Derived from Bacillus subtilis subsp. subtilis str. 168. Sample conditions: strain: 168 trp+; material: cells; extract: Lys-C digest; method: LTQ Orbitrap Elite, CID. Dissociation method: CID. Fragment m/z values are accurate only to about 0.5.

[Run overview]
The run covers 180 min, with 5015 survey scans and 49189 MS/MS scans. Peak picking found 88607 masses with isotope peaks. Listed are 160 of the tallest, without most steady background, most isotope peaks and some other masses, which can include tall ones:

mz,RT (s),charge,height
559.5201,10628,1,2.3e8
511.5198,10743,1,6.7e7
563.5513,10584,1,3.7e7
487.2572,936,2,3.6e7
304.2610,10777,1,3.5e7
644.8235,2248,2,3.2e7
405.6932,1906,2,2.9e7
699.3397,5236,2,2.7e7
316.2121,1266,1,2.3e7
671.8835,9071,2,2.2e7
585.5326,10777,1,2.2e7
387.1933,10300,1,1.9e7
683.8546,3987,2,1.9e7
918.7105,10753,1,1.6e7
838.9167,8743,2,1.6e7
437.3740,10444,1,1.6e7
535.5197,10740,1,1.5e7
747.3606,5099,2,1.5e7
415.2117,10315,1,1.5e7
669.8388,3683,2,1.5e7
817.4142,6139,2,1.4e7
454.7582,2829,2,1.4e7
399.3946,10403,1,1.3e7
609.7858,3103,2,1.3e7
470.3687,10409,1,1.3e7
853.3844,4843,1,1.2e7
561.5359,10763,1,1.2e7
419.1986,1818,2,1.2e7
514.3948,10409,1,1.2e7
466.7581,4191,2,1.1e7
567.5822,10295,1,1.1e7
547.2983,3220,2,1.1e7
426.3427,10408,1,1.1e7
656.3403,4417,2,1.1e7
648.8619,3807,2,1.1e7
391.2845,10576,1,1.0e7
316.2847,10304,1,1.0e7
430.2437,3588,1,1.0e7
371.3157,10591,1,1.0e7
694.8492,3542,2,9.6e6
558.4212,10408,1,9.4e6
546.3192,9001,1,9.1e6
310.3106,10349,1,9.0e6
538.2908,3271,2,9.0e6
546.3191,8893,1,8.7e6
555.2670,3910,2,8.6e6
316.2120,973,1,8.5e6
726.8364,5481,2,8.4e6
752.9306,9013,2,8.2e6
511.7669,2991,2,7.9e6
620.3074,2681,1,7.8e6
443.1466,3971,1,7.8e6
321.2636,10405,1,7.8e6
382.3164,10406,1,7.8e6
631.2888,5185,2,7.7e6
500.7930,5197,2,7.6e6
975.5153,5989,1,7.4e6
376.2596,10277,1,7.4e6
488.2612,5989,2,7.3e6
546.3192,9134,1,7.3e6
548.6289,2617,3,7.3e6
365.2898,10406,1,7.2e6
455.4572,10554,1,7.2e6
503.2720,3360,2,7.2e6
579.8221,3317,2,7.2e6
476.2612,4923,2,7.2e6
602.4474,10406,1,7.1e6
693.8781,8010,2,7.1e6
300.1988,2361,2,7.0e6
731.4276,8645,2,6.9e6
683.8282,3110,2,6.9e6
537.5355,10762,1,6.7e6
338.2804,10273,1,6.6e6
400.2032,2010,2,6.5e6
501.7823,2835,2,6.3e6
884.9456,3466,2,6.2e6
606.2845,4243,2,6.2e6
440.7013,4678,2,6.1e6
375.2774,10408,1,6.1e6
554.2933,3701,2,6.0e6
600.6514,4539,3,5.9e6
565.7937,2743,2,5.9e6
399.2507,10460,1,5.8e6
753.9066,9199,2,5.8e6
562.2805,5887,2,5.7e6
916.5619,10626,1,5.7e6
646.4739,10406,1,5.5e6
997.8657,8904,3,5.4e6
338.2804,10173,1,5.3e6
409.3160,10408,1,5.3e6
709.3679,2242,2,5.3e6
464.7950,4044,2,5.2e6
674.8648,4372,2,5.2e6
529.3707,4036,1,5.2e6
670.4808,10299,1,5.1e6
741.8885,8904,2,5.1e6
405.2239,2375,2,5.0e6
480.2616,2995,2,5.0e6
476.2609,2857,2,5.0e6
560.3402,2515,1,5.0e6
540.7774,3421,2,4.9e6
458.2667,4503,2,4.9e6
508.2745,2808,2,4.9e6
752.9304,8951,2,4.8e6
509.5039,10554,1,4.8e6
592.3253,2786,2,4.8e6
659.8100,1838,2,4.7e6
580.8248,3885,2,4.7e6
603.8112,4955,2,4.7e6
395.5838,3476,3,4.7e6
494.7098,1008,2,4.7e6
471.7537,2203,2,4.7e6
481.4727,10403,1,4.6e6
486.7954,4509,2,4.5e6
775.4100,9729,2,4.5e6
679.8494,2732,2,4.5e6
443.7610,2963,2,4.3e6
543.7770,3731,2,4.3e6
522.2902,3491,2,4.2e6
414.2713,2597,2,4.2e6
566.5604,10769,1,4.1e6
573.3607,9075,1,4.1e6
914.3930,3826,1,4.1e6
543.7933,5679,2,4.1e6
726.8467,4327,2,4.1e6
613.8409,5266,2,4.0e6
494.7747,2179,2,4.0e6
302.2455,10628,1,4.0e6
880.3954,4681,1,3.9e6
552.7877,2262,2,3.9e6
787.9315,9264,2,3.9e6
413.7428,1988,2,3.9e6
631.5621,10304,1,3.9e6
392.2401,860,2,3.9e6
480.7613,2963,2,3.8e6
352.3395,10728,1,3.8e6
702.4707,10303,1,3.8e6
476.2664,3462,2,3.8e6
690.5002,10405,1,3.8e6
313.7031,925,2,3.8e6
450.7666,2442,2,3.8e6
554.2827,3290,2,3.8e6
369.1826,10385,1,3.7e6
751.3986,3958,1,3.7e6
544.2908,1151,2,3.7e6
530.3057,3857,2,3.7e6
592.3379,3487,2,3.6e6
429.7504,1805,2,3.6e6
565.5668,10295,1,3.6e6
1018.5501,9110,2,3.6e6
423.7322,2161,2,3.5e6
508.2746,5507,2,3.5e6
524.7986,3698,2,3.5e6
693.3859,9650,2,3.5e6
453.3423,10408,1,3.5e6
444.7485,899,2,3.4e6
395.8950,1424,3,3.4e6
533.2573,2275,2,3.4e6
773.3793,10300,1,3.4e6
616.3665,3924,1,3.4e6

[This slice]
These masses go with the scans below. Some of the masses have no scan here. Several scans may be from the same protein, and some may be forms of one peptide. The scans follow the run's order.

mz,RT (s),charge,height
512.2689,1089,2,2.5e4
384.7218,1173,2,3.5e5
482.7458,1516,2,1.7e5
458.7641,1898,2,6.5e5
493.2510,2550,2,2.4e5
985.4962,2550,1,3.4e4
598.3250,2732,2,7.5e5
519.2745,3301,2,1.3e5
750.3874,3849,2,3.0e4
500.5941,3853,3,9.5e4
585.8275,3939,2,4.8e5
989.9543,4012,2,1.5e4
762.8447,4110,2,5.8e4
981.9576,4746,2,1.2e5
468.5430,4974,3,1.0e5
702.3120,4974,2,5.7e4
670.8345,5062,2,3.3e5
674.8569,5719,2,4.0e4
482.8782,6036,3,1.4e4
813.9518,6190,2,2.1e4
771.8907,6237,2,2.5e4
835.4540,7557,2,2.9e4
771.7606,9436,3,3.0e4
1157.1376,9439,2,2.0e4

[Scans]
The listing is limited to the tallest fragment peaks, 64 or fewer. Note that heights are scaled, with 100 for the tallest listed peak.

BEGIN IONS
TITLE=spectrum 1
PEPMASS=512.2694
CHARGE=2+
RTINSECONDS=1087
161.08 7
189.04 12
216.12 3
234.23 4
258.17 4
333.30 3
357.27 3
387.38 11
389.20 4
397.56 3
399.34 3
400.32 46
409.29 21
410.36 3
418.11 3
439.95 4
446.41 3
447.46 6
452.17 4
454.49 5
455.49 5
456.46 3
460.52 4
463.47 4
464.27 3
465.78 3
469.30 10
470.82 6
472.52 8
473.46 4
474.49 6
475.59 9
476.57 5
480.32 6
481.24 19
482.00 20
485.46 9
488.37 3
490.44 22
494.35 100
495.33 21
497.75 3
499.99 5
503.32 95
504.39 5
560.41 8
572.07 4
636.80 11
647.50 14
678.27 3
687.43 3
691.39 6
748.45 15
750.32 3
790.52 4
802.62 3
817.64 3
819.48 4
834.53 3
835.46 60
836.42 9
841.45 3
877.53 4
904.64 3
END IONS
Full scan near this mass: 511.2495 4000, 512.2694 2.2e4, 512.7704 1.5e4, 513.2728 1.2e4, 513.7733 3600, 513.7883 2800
Candidates, best first: {"TSSTSLNVSK": "99%"}
Source protein: Probable peptidoglycan endopeptidase LytE (lytE, P54421)
Peaks accounted for:
161.08 a2
189.04 b2
216.12 y2-H2O
234.23 y2
258.17 b3-H2O
333.30 y3
409.29 y8-H2O++
447.46 y4
503.32 precursor-H2O++
560.41 y5
647.50 y6
691.39 b7
748.45 y7
790.52 b8
835.46 y8
836.42 y8 isotope
877.53 b9

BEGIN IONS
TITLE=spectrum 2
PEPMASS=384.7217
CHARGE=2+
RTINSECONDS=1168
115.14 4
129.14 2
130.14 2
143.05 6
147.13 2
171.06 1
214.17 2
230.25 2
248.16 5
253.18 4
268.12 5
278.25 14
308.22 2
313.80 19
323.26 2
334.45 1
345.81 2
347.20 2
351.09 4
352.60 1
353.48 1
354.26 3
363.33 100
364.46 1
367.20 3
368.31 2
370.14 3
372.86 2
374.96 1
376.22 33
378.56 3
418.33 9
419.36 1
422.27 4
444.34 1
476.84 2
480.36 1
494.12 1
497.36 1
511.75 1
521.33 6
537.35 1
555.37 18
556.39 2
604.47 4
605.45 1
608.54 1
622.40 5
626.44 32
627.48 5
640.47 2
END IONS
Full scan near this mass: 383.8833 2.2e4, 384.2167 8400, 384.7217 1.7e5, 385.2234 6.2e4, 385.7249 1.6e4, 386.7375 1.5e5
Candidates, best first: {"(+43.01)-VAHAVTK": "85%"}
Source protein: Uncharacterized protein YneT (yneT, Q45065)
Peaks accounted for:
115.14 a1
143.05 b1
147.13 y1
248.16 y2
278.25 y5++
313.80 y6++
347.20 y3
351.09 b3
418.33 y4
419.36 y4 isotope
422.27 b4
521.33 b5
555.37 y5
556.39 y5 isotope
604.47 b6-H2O
605.45 b6-H2O isotope
622.40 b6
626.44 y6
627.48 y6 isotope

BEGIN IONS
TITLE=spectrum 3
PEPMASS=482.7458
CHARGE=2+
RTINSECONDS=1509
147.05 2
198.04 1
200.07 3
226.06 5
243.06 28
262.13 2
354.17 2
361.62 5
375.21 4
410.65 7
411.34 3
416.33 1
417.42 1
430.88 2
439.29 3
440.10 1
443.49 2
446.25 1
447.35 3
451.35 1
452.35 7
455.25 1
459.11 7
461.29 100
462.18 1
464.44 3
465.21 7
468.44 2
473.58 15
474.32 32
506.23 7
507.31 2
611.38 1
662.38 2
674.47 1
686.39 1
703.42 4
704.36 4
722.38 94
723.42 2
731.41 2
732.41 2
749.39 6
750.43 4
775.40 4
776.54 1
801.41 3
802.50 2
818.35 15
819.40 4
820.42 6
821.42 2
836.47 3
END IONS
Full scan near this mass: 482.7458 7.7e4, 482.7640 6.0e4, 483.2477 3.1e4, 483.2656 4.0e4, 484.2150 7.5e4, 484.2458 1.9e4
Candidates, best first: {"(+43.01)-TASRPFDK": "85%"}
Source protein: 3-oxoacyl-[acyl-carrier-protein] synthase 2 (fabF, O34340)
Peaks accounted for:
147.05 y1
262.13 y2
375.21 y6++
459.11 b4
473.58 precursor-H2O++
506.23 y4
507.31 y4 isotope
662.38 y5
703.42 b6
749.39 y6
750.43 y6 isotope
801.41 b7-NH3
818.35 b7
819.40 b7 isotope
820.42 y7
821.42 y7 isotope

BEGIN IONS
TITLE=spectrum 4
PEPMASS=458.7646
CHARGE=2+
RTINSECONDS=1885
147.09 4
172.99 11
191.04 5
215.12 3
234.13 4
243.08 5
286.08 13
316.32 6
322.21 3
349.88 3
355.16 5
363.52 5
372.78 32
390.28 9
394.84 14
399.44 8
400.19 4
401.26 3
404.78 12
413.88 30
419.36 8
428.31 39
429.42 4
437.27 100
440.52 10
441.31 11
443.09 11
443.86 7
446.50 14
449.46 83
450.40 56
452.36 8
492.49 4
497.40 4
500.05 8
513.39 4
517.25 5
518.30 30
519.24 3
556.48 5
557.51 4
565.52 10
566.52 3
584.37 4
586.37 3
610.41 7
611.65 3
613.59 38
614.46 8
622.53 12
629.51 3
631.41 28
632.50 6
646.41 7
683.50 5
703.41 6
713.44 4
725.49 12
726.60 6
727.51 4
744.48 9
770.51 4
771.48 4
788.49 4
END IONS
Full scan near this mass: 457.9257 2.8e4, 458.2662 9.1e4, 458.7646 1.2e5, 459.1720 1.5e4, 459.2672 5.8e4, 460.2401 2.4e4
Candidates, best first: {"(+43.01)-EILQRSK": "85%"}
Source protein: Uncharacterized protein YneT (yneT, Q45065)
Peaks accounted for:
147.09 y1
172.99 b1
234.13 y2
286.08 b2
372.78 y6++
390.28 y3
449.46 precursor-H2O++
518.30 y4
519.24 y4 isotope
631.41 y5
632.50 y5 isotope
683.50 b5
744.48 y6
770.51 b6

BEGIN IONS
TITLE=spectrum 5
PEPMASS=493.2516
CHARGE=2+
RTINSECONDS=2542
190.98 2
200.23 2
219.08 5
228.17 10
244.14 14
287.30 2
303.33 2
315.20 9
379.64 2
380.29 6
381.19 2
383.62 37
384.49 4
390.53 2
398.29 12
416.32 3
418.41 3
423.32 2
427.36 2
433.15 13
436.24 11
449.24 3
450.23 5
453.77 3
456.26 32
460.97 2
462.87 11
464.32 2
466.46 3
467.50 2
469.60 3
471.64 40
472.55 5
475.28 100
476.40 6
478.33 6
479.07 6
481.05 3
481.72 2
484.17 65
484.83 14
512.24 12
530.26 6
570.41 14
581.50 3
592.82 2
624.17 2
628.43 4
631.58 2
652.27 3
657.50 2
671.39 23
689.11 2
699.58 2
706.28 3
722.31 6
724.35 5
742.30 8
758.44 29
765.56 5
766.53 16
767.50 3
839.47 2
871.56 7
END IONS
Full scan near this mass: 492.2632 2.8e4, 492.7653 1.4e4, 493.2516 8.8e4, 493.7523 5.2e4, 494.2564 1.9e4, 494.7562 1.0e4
Candidates, best first: {"(+43.01)-ALSTNPDPK": "85%"}
Source protein: 3-oxoacyl-[acyl-carrier-protein] synthase 2 (fabF, O34340)
Peaks accounted for:
200.23 a2
228.17 b2
244.14 y2
287.30 a3
315.20 b3
398.29 b4-H2O
416.32 b4
436.24 y8++
456.26 y4
484.17 precursor-H2O++
512.24 b5-H2O
530.26 b5
570.41 y5
671.39 y6
724.35 b7-H2O
742.30 b7
758.44 y7
839.47 b8
871.56 y8

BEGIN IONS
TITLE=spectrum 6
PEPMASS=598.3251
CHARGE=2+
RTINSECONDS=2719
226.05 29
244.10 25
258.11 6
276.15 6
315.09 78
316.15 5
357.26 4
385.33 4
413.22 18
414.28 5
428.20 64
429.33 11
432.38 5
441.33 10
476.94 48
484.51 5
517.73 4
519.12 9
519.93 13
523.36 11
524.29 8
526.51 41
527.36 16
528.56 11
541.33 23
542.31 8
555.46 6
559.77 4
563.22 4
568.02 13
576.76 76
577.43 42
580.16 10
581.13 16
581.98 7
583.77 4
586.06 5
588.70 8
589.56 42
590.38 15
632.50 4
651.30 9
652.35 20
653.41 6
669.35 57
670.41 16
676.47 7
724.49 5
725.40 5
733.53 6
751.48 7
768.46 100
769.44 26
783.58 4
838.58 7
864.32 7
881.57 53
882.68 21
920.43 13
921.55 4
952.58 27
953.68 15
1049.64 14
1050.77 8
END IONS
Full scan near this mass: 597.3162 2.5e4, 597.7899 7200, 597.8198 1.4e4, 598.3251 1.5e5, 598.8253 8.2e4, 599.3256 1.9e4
Candidates, best first: {"(+43.01)-TVALVQQHEK": "90%"}
Source protein: UPF0342 protein YheA (yheA, O07542)
Peaks accounted for:
226.05 b2-H2O
244.10 b2
258.11 y2-H2O
276.15 y2
315.09 b3
413.22 y3
414.28 y3 isotope
428.20 b4
429.33 b4 isotope
441.33 y7++
476.94 y8++
523.36 y4-H2O
526.51 y9++
527.36 b5
541.33 y4
542.31 y4 isotope
589.56 precursor-H2O++
651.30 y5-H2O
652.35 y5-NH3
653.41 y5-NH3 isotope
669.35 y5
670.41 y5 isotope
751.48 y6-NH3
768.46 y6
769.44 y6 isotope
783.58 b7
881.57 y7
882.68 y7 isotope
920.43 b8
921.55 b8 isotope
952.58 y8
953.68 y8 isotope
1049.64 b9
1050.77 b9 isotope

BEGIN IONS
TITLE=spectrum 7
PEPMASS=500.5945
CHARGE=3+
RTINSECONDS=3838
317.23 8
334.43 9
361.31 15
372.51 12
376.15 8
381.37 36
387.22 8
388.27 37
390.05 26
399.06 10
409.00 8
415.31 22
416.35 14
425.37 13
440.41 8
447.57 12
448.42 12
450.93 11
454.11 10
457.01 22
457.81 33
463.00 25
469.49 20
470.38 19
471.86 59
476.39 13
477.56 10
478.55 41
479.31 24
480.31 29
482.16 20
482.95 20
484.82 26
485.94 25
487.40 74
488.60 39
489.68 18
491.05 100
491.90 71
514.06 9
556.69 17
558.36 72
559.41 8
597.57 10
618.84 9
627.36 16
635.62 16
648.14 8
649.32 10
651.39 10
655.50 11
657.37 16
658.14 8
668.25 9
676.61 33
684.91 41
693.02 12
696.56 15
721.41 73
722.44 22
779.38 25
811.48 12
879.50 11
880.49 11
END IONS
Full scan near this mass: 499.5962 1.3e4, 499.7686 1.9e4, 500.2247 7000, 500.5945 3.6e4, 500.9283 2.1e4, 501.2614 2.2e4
Candidates, best first: {"MDRFTQYAVVAAK": "99%"}
Source protein: 3-oxoacyl-[acyl-carrier-protein] synthase 2 (fabF, O34340)
Peaks accounted for:
361.31 y7++
381.37 b6-H2O++
388.27 y4
425.37 y8++
471.86 b7++
487.40 y5
556.69 b9++
558.36 y6
559.41 y6 isotope
627.36 y11++
651.39 b5
684.91 y12++
721.41 y7
722.44 y7 isotope
779.38 b6

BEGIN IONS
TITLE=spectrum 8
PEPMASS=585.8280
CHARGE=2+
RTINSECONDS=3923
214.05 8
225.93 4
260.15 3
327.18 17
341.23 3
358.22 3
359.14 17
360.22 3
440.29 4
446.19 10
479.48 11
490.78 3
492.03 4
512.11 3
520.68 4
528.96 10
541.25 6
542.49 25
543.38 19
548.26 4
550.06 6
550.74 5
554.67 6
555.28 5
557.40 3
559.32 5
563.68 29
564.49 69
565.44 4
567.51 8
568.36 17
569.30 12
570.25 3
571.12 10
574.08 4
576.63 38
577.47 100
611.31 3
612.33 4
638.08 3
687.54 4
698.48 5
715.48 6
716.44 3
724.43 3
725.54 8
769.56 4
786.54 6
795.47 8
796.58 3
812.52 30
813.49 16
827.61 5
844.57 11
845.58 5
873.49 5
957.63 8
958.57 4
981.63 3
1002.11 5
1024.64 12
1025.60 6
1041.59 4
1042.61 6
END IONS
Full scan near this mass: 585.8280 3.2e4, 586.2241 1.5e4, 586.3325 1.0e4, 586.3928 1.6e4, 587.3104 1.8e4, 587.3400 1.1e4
Candidates, best first: {"(+43.01)-AVIERISPDK": "85%"}
Source protein: Bifunctional protein FolD (folD, P54382)
Peaks accounted for:
214.05 b2
327.18 b3
341.23 y3-H2O
359.14 y3
360.22 y3 isotope
446.19 y4
479.48 y8++
528.96 y9++
542.49 y5-NH3
559.32 y5
576.63 precursor-H2O++
612.33 b5
698.48 y6-NH3
715.48 y6
716.44 y6 isotope
725.54 b6
795.47 b7-NH3
796.58 b7-NH3 isotope
812.52 b7
813.49 b7 isotope
844.57 y7
845.58 y7 isotope
957.63 y8
958.57 y8 isotope
1024.64 b9
1025.60 b9 isotope

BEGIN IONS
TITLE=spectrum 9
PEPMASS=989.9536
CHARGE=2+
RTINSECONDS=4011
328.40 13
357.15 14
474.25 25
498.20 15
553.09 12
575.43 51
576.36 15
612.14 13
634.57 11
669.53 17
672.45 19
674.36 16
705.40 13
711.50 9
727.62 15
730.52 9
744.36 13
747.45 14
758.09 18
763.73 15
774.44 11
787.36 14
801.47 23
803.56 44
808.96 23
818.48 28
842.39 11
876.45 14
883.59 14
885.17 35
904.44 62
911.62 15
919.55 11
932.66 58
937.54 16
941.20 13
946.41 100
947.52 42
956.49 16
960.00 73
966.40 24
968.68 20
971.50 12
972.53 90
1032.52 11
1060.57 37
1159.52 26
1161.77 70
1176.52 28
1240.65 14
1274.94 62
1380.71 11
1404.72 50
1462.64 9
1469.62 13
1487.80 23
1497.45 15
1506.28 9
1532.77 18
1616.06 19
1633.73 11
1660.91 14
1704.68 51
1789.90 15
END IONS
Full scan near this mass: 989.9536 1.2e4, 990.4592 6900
Candidates, best first: {"(+43.01)-QM(+15.99)AGEEITQEEVTQAQK": "90%"}
Source protein: UPF0342 protein YheA (yheA, O07542)
Peaks accounted for:
328.40 y3-H2O
474.25 y4
575.43 y5
674.36 y6
705.40 b6
801.47 b7-NH3
803.56 y7
818.48 b7
904.44 y16++
919.55 b8
932.66 y8
1060.57 y9
1159.52 b10-NH3
1161.77 y10
1176.52 b10
1274.94 y11
1404.72 b12
1487.80 b13-H2O
1532.77 y13
1633.73 b14
1660.91 y15
1704.68 b15
1789.90 y16-H2O

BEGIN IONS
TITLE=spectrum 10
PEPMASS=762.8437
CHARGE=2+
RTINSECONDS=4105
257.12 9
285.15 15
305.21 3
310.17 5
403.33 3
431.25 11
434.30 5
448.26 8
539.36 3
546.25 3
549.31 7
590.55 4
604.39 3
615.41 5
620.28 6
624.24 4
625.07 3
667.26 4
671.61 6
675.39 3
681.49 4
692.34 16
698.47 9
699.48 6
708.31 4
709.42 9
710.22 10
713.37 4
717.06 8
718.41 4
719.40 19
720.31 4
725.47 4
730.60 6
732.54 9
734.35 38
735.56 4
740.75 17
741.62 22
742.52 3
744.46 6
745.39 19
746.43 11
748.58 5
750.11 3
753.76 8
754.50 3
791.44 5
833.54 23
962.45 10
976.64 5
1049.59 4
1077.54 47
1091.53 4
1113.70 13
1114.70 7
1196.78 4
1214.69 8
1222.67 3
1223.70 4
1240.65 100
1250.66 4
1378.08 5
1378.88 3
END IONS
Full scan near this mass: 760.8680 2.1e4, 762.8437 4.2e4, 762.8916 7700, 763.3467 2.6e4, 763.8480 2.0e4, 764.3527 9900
Candidates, best first: {"(+57.02)-NLYDEVNADESAK": "60%"}
Source protein: UPF0342 protein YheA (yheA, O07542), if the peptide is right
Peaks accounted for:
257.12 a2
285.15 b2
305.21 y3
431.25 b3-NH3
434.30 y4
448.26 b3
539.36 y10++
546.25 b4-NH3
549.31 y5
620.28 y6
675.39 b5-NH3
692.34 b5
734.35 y7
791.44 b6
833.54 y8
962.45 y9
1077.54 y10
1091.53 b9
1240.65 y11

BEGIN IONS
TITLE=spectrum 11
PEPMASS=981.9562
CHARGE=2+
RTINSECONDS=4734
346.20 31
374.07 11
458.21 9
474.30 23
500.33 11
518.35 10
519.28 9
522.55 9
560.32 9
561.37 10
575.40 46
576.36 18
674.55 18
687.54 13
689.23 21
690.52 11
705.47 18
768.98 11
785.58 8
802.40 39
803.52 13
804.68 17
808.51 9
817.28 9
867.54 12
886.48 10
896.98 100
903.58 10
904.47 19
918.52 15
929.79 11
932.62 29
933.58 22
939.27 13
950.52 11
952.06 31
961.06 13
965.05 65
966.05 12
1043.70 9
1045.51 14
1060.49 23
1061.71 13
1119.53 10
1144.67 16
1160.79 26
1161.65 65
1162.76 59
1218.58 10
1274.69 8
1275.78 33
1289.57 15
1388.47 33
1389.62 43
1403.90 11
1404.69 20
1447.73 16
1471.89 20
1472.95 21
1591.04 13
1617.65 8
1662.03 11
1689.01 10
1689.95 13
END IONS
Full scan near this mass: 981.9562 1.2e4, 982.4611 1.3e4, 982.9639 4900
Compared with scan 9, this peptide measures about 15.99 Da lighter. Recurring here: that scan's y4, y5, y6, y8, y9, y10 and y11. Moved by the same mass: scan 9's b6 to 689.23, b7 to 802.40, b8 to 903.58, b12 to 1388.47, b14 to 1617.65.
Candidates, best first: {"(+43.01)-QMAGEEITQEEVTQAQK": "90%"}
Source protein: UPF0342 protein YheA (yheA, O07542)
Peaks accounted for:
346.20 y3 or a3
374.07 b3
474.30 y4
560.32 b5
575.40 y5
576.36 y5 isotope
674.55 y6
689.23 b6
802.40 b7
886.48 b8-NH3
903.58 b8
932.62 y8
933.58 y8 isotope
1060.49 y9
1144.67 y10-NH3
1161.65 y10
1162.76 y10 isotope
1274.69 y11
1289.57 b11
1388.47 b12
1403.90 y12
1617.65 b14

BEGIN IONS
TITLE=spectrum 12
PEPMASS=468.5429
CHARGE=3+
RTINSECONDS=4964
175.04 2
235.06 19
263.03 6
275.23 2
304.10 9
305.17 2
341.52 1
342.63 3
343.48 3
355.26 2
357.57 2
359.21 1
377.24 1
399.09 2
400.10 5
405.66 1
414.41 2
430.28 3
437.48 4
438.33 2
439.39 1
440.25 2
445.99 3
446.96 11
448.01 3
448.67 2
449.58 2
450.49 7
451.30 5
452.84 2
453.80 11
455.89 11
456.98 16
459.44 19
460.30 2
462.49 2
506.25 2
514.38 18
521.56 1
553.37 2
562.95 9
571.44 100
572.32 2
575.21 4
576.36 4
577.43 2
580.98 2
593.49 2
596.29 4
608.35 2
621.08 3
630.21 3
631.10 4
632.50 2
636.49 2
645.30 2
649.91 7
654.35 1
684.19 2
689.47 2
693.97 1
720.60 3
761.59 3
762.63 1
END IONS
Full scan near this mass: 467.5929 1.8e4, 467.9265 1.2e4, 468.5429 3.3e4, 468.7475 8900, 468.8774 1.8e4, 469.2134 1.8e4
Candidates, best first: {"DFNVEDYMDKK": "99%"}
Source protein: 3-oxoacyl-[acyl-carrier-protein] synthase 2 (fabF, O34340)
Peaks accounted for:
235.06 a2
263.03 b2
275.23 y2
342.63 y5++
400.10 y6++
455.89 y7-H2O++
514.38 y8++
571.44 y9++

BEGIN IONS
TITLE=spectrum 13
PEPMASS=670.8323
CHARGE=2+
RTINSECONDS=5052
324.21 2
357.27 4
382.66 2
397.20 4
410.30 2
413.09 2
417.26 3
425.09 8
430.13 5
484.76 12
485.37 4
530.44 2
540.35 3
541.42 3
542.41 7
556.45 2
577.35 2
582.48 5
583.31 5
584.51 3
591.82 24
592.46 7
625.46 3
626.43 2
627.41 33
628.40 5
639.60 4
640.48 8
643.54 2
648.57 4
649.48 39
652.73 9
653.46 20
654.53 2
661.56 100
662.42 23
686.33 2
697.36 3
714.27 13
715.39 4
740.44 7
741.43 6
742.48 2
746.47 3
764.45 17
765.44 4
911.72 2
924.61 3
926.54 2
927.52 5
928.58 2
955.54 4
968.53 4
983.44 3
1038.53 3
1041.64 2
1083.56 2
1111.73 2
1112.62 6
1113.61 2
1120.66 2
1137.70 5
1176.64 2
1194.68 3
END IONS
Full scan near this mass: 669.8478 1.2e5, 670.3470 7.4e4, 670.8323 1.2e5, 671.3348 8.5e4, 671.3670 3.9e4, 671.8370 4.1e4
Candidates, best first: {"(+43.01)-DVDGFHPLNVGK": "85%"}
Source protein: Bifunctional protein FolD (folD, P54382)
Peaks accounted for:
417.26 y4
430.13 b4
484.76 y9++
542.41 y10++
591.82 y11++
627.41 y6
628.40 y6 isotope
661.56 precursor-H2O++
714.27 b6
715.39 b6 isotope
746.47 y7-H2O
764.45 y7
765.44 y7 isotope
968.53 y9
1038.53 b9
1083.56 y10
1194.68 b11

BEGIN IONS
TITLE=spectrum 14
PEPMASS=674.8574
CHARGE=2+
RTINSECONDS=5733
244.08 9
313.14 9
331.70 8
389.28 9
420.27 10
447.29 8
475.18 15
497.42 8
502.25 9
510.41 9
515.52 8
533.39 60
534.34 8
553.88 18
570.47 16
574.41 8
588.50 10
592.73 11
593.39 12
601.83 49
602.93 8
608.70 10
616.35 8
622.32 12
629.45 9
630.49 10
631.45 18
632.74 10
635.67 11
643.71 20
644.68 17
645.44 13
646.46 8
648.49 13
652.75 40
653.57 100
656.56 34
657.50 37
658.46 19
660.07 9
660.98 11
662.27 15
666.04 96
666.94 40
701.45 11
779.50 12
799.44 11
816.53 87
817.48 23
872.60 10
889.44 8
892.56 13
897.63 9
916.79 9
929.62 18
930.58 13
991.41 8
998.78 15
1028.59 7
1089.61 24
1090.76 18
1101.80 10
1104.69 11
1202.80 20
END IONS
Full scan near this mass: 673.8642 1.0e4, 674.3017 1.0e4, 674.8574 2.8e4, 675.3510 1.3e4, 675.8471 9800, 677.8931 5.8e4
Candidates, best first: {"(+43.01)-GRTVIMDLC(+57.02)IK": "30%"}
Source protein: Uncharacterized protein YneT (yneT, Q45065), if the peptide is right
Peaks accounted for:
420.27 y3
533.39 y4
534.34 y4 isotope
570.47 b5
601.83 b10++
631.45 y5-NH3
648.49 y5
666.04 precursor-H2O++
701.45 b6
779.50 y6
799.44 b7-NH3
816.53 b7
817.48 b7 isotope
892.56 y7
929.62 b8
930.58 b8 isotope
1089.61 b9
1090.76 b9 isotope
1202.80 b10

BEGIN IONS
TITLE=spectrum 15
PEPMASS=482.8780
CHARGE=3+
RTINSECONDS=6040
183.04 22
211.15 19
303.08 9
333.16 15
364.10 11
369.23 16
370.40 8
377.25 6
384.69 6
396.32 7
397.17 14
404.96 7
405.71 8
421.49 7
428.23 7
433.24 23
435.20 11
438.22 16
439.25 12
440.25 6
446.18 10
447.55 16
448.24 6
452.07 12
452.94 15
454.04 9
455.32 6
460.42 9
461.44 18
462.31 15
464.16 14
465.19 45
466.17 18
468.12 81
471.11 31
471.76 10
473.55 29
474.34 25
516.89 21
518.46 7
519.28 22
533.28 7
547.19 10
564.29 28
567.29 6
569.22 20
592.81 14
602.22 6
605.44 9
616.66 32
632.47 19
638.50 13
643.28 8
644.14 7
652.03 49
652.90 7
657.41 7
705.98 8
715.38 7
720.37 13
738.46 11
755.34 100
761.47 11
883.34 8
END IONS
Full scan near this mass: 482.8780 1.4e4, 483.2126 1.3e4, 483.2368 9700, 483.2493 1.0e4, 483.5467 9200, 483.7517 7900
Candidates, best first: {"DFNVEDYMDK(+43.01)K": "35%"}
Source protein: 3-oxoacyl-[acyl-carrier-protein] synthase 2 (fabF, O34340), if the peptide is right
Peaks accounted for:
303.08 b5++
364.10 y5++
377.25 b3
433.24 y3
448.24 a4
547.19 y4-NH3
564.29 y4
592.81 y9++
605.44 b5
657.41 y10-H2O++
720.37 b6
883.34 b7

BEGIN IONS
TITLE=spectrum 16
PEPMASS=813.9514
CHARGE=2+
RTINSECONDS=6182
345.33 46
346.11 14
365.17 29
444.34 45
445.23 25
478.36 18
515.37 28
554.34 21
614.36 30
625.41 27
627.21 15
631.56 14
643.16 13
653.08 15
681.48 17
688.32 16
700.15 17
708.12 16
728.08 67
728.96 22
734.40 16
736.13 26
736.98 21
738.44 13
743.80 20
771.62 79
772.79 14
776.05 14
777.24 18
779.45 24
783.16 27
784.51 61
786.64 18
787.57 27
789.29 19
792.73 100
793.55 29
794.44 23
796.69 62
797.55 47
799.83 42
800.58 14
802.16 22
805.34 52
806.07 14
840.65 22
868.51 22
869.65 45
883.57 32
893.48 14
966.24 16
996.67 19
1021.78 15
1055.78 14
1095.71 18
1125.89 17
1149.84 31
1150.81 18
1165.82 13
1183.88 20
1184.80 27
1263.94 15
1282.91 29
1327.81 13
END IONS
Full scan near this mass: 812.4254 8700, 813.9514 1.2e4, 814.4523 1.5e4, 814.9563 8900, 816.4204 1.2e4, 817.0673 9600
Candidates, best first: {"EAVSDADVIIVAVPTK": "99%"}
Source protein: Glycerol-3-phosphate dehydrogenase [NAD(P)+] (gpsA, P46919)
Peaks accounted for:
345.33 y3
444.34 y4
515.37 y5
614.36 y6
688.32 b7
787.57 b8
805.34 precursor-H2O++
840.65 y8
1125.89 y11
1165.82 b12-H2O
1183.88 b12
1282.91 b13
1327.81 y13

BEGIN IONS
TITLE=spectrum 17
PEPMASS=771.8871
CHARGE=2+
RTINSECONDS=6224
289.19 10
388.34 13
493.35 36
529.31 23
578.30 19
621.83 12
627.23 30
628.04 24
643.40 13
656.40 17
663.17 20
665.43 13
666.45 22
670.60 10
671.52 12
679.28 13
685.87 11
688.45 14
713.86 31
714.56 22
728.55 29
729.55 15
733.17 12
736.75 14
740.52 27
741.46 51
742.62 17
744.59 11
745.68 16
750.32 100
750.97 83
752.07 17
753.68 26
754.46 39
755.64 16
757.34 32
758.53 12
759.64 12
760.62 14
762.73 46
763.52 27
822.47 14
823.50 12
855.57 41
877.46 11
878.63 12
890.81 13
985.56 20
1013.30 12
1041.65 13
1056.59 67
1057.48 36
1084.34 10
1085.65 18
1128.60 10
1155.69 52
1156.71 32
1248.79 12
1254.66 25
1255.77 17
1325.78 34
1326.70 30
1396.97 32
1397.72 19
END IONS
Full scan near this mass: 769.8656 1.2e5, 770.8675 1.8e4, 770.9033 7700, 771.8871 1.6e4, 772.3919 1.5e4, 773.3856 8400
Candidates, best first: {"(+43.01)-MDRFTQYAVVAAK": "25%"}
Source protein: 3-oxoacyl-[acyl-carrier-protein] synthase 2 (fabF, O34340), if the peptide is right
Peaks accounted for:
289.19 y3
388.34 y4
493.35 b7++
666.45 a5
762.73 precursor-H2O++
822.47 b6
985.56 b7
1056.59 b8
1057.48 b8 isotope
1155.69 b9
1156.71 b9 isotope
1254.66 b10
1255.77 b10 isotope
1325.78 b11
1326.70 b11 isotope

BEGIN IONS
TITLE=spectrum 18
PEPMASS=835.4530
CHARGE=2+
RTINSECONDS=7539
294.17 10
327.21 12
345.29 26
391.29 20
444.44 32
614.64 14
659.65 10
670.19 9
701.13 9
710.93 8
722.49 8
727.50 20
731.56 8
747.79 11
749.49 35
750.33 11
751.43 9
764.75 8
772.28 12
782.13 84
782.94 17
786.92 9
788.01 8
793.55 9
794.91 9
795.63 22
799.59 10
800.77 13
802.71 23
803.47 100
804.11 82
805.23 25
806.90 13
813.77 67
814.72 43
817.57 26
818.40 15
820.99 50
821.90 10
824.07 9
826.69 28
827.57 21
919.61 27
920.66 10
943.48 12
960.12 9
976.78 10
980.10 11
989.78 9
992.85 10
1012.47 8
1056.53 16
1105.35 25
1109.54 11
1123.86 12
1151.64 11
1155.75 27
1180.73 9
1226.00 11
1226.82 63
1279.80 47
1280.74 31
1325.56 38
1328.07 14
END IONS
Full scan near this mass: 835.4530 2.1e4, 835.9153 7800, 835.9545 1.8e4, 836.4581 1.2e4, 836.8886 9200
Against scan 16, the neutral mass is about 43.00 Da heavier. Shared peaks include that scan's y3, y4, y6 and y13. Moved by the same mass: that scan's b7 to 731.56, b12 to 1226.82, b13 to 1325.56.
Candidates, best first: {"(+43.01)-EAVSDADVIIVAVPTK": "85%"}
Source protein: Glycerol-3-phosphate dehydrogenase [NAD(P)+] (gpsA, P46919)
Peaks accounted for:
327.21 y3-H2O
345.29 y3
444.44 y4
614.64 y6
727.50 y7
731.56 b7
749.49 y15++
826.69 precursor-H2O++
943.48 b9
1056.53 b10
1155.75 b11
1226.82 b12
1325.56 b13
1328.07 y13

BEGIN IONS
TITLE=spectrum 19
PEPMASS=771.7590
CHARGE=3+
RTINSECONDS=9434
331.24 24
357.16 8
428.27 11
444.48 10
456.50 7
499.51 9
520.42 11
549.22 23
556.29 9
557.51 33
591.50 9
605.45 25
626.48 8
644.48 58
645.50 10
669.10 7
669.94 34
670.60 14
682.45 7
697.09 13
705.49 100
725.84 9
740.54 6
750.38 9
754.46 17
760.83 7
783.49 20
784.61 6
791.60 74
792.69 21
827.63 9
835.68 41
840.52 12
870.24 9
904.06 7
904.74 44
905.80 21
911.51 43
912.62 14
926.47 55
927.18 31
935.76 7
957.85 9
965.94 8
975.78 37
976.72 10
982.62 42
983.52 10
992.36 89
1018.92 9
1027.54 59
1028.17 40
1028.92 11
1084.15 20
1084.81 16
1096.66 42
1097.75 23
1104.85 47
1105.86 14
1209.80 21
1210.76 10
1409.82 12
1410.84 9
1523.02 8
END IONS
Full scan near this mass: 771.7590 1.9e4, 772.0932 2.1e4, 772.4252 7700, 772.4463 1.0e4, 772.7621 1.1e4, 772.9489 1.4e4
Candidates, best first: {"(+43.01)-SMTGHLLGAAGGIEAIFSILAIK": "35%"}
Source protein: 3-oxoacyl-[acyl-carrier-protein] synthase 2 (fabF, O34340), if the peptide is right
Peaks accounted for:
331.24 y3
444.48 y4
456.50 b9++
520.42 b11++
549.22 b12++
557.51 y5
605.45 b13++
644.48 y6
645.50 y6 isotope
669.94 b14++
705.49 b15++
783.49 b7
784.61 b7 isotope
791.60 y7
792.69 y7 isotope
835.68 b17++
840.52 b8
870.24 b18-H2O++ or y18-H2O++
904.74 y8
905.80 y8 isotope
911.51 b9
912.62 b9 isotope
935.76 b19++
975.78 y9
976.72 y9 isotope
982.62 b10
983.52 b10 isotope
992.36 b20++
1027.54 b21++
1084.15 b22++
1096.66 b12
1097.75 b12 isotope
1104.85 y10
1105.86 y10 isotope
1209.80 b13
1210.76 b13 isotope
1409.82 b15
1410.84 b15 isotope
1523.02 b16

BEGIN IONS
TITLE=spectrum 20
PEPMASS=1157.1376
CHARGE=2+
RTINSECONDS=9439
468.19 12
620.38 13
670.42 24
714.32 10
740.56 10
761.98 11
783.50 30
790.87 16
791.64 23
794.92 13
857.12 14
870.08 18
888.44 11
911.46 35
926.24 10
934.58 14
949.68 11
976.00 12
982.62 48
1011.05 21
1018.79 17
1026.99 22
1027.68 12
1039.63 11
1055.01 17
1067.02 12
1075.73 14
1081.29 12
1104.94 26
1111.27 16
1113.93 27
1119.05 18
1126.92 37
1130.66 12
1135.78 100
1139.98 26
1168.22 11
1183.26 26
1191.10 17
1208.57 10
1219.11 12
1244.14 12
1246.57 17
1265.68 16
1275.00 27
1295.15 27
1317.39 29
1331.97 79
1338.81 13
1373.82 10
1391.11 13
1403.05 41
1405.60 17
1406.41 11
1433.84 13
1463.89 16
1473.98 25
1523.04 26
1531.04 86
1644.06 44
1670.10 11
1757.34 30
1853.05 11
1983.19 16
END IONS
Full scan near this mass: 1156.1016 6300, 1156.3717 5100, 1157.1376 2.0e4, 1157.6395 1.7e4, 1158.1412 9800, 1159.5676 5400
Candidates, best first: {"(+43.01)-SMTGHLLGAAGGIEAIFSILAIK": "55%"}
Source protein: 3-oxoacyl-[acyl-carrier-protein] synthase 2 (fabF, O34340), if the peptide is right
Peaks accounted for:
670.42 b6
783.50 b7
791.64 y7
911.46 b9
976.00 y9 or y20++
982.62 b10
1026.99 y21++
1027.68 b21++
1039.63 b11
1104.94 y10
1275.00 y12
1331.97 y13
1338.81 b14
1403.05 y14
1473.98 y15
1523.04 b16
1531.04 y16
1644.06 y17
1670.10 b17
1757.34 y18
1983.19 b20

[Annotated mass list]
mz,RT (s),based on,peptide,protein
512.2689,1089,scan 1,TSSTSLNVSK,lytE
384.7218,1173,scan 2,(+43.01)-VAHAVTK,yneT
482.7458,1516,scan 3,(+43.01)-TASRPFDK,fabF
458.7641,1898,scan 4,(+43.01)-EILQRSK,yneT
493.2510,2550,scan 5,(+43.01)-ALSTNPDPK,fabF
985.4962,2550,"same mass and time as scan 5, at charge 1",(+43.01)-ALSTNPDPK,fabF
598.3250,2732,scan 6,(+43.01)-TVALVQQHEK,yheA
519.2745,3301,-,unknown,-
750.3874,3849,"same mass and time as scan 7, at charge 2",MDRFTQYAVVAAK,fabF
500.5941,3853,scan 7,MDRFTQYAVVAAK,fabF
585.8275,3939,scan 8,(+43.01)-AVIERISPDK,folD
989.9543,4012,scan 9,(+43.01)-QM(+15.99)AGEEITQEEVTQAQK,yheA
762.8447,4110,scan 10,(+57.02)-NLYDEVNADESAK (uncertain),"yheA, if the peptide is right"
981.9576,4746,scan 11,(+43.01)-QMAGEEITQEEVTQAQK,yheA
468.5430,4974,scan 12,DFNVEDYMDKK,fabF
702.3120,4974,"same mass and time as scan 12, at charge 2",DFNVEDYMDKK,fabF
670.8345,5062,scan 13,(+43.01)-DVDGFHPLNVGK,folD
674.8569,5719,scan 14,(+43.01)-GRTVIMDLC(+57.02)IK (only a guess),"yneT, if the peptide is right"
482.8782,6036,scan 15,DFNVEDYMDK(+43.01)K (only a guess),"fabF, if the peptide is right"
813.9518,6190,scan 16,EAVSDADVIIVAVPTK,gpsA
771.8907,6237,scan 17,(+43.01)-MDRFTQYAVVAAK (only a guess),"fabF, if the peptide is right"
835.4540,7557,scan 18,(+43.01)-EAVSDADVIIVAVPTK,gpsA
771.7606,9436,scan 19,(+43.01)-SMTGHLLGAAGGIEAIFSILAIK (only a guess),"fabF, if the peptide is right"
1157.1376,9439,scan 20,(+43.01)-SMTGHLLGAAGGIEAIFSILAIK (uncertain),"fabF, if the peptide is right"

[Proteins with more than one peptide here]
- Scans 2 and 4: 2 peptides of Uncharacterized protein YneT (yneT, Q45065). These scans cover residues 11-17 and 129-135 of its 135 residues. Scan 14 may belong here too.
- Scans 3, 5, 7 and 12: 4 peptides of 3-oxoacyl-[acyl-carrier-protein] synthase 2 (fabF, O34340). These scans cover residues 56-66, 71-83 and 208-224 of its 413 residues. Scans 15, 17, 19 and 20 may belong here too.
- Scans 6, 9 and 11: 2 peptides of UPF0342 protein YheA (yheA, O07542). These scans cover residues 56-82 of its 117 residues. Scan 10 may belong here too.
- Scans 8 and 13: 2 peptides of Bifunctional protein FolD (folD, P54382). These scans cover residues 108-129 of its 283 residues.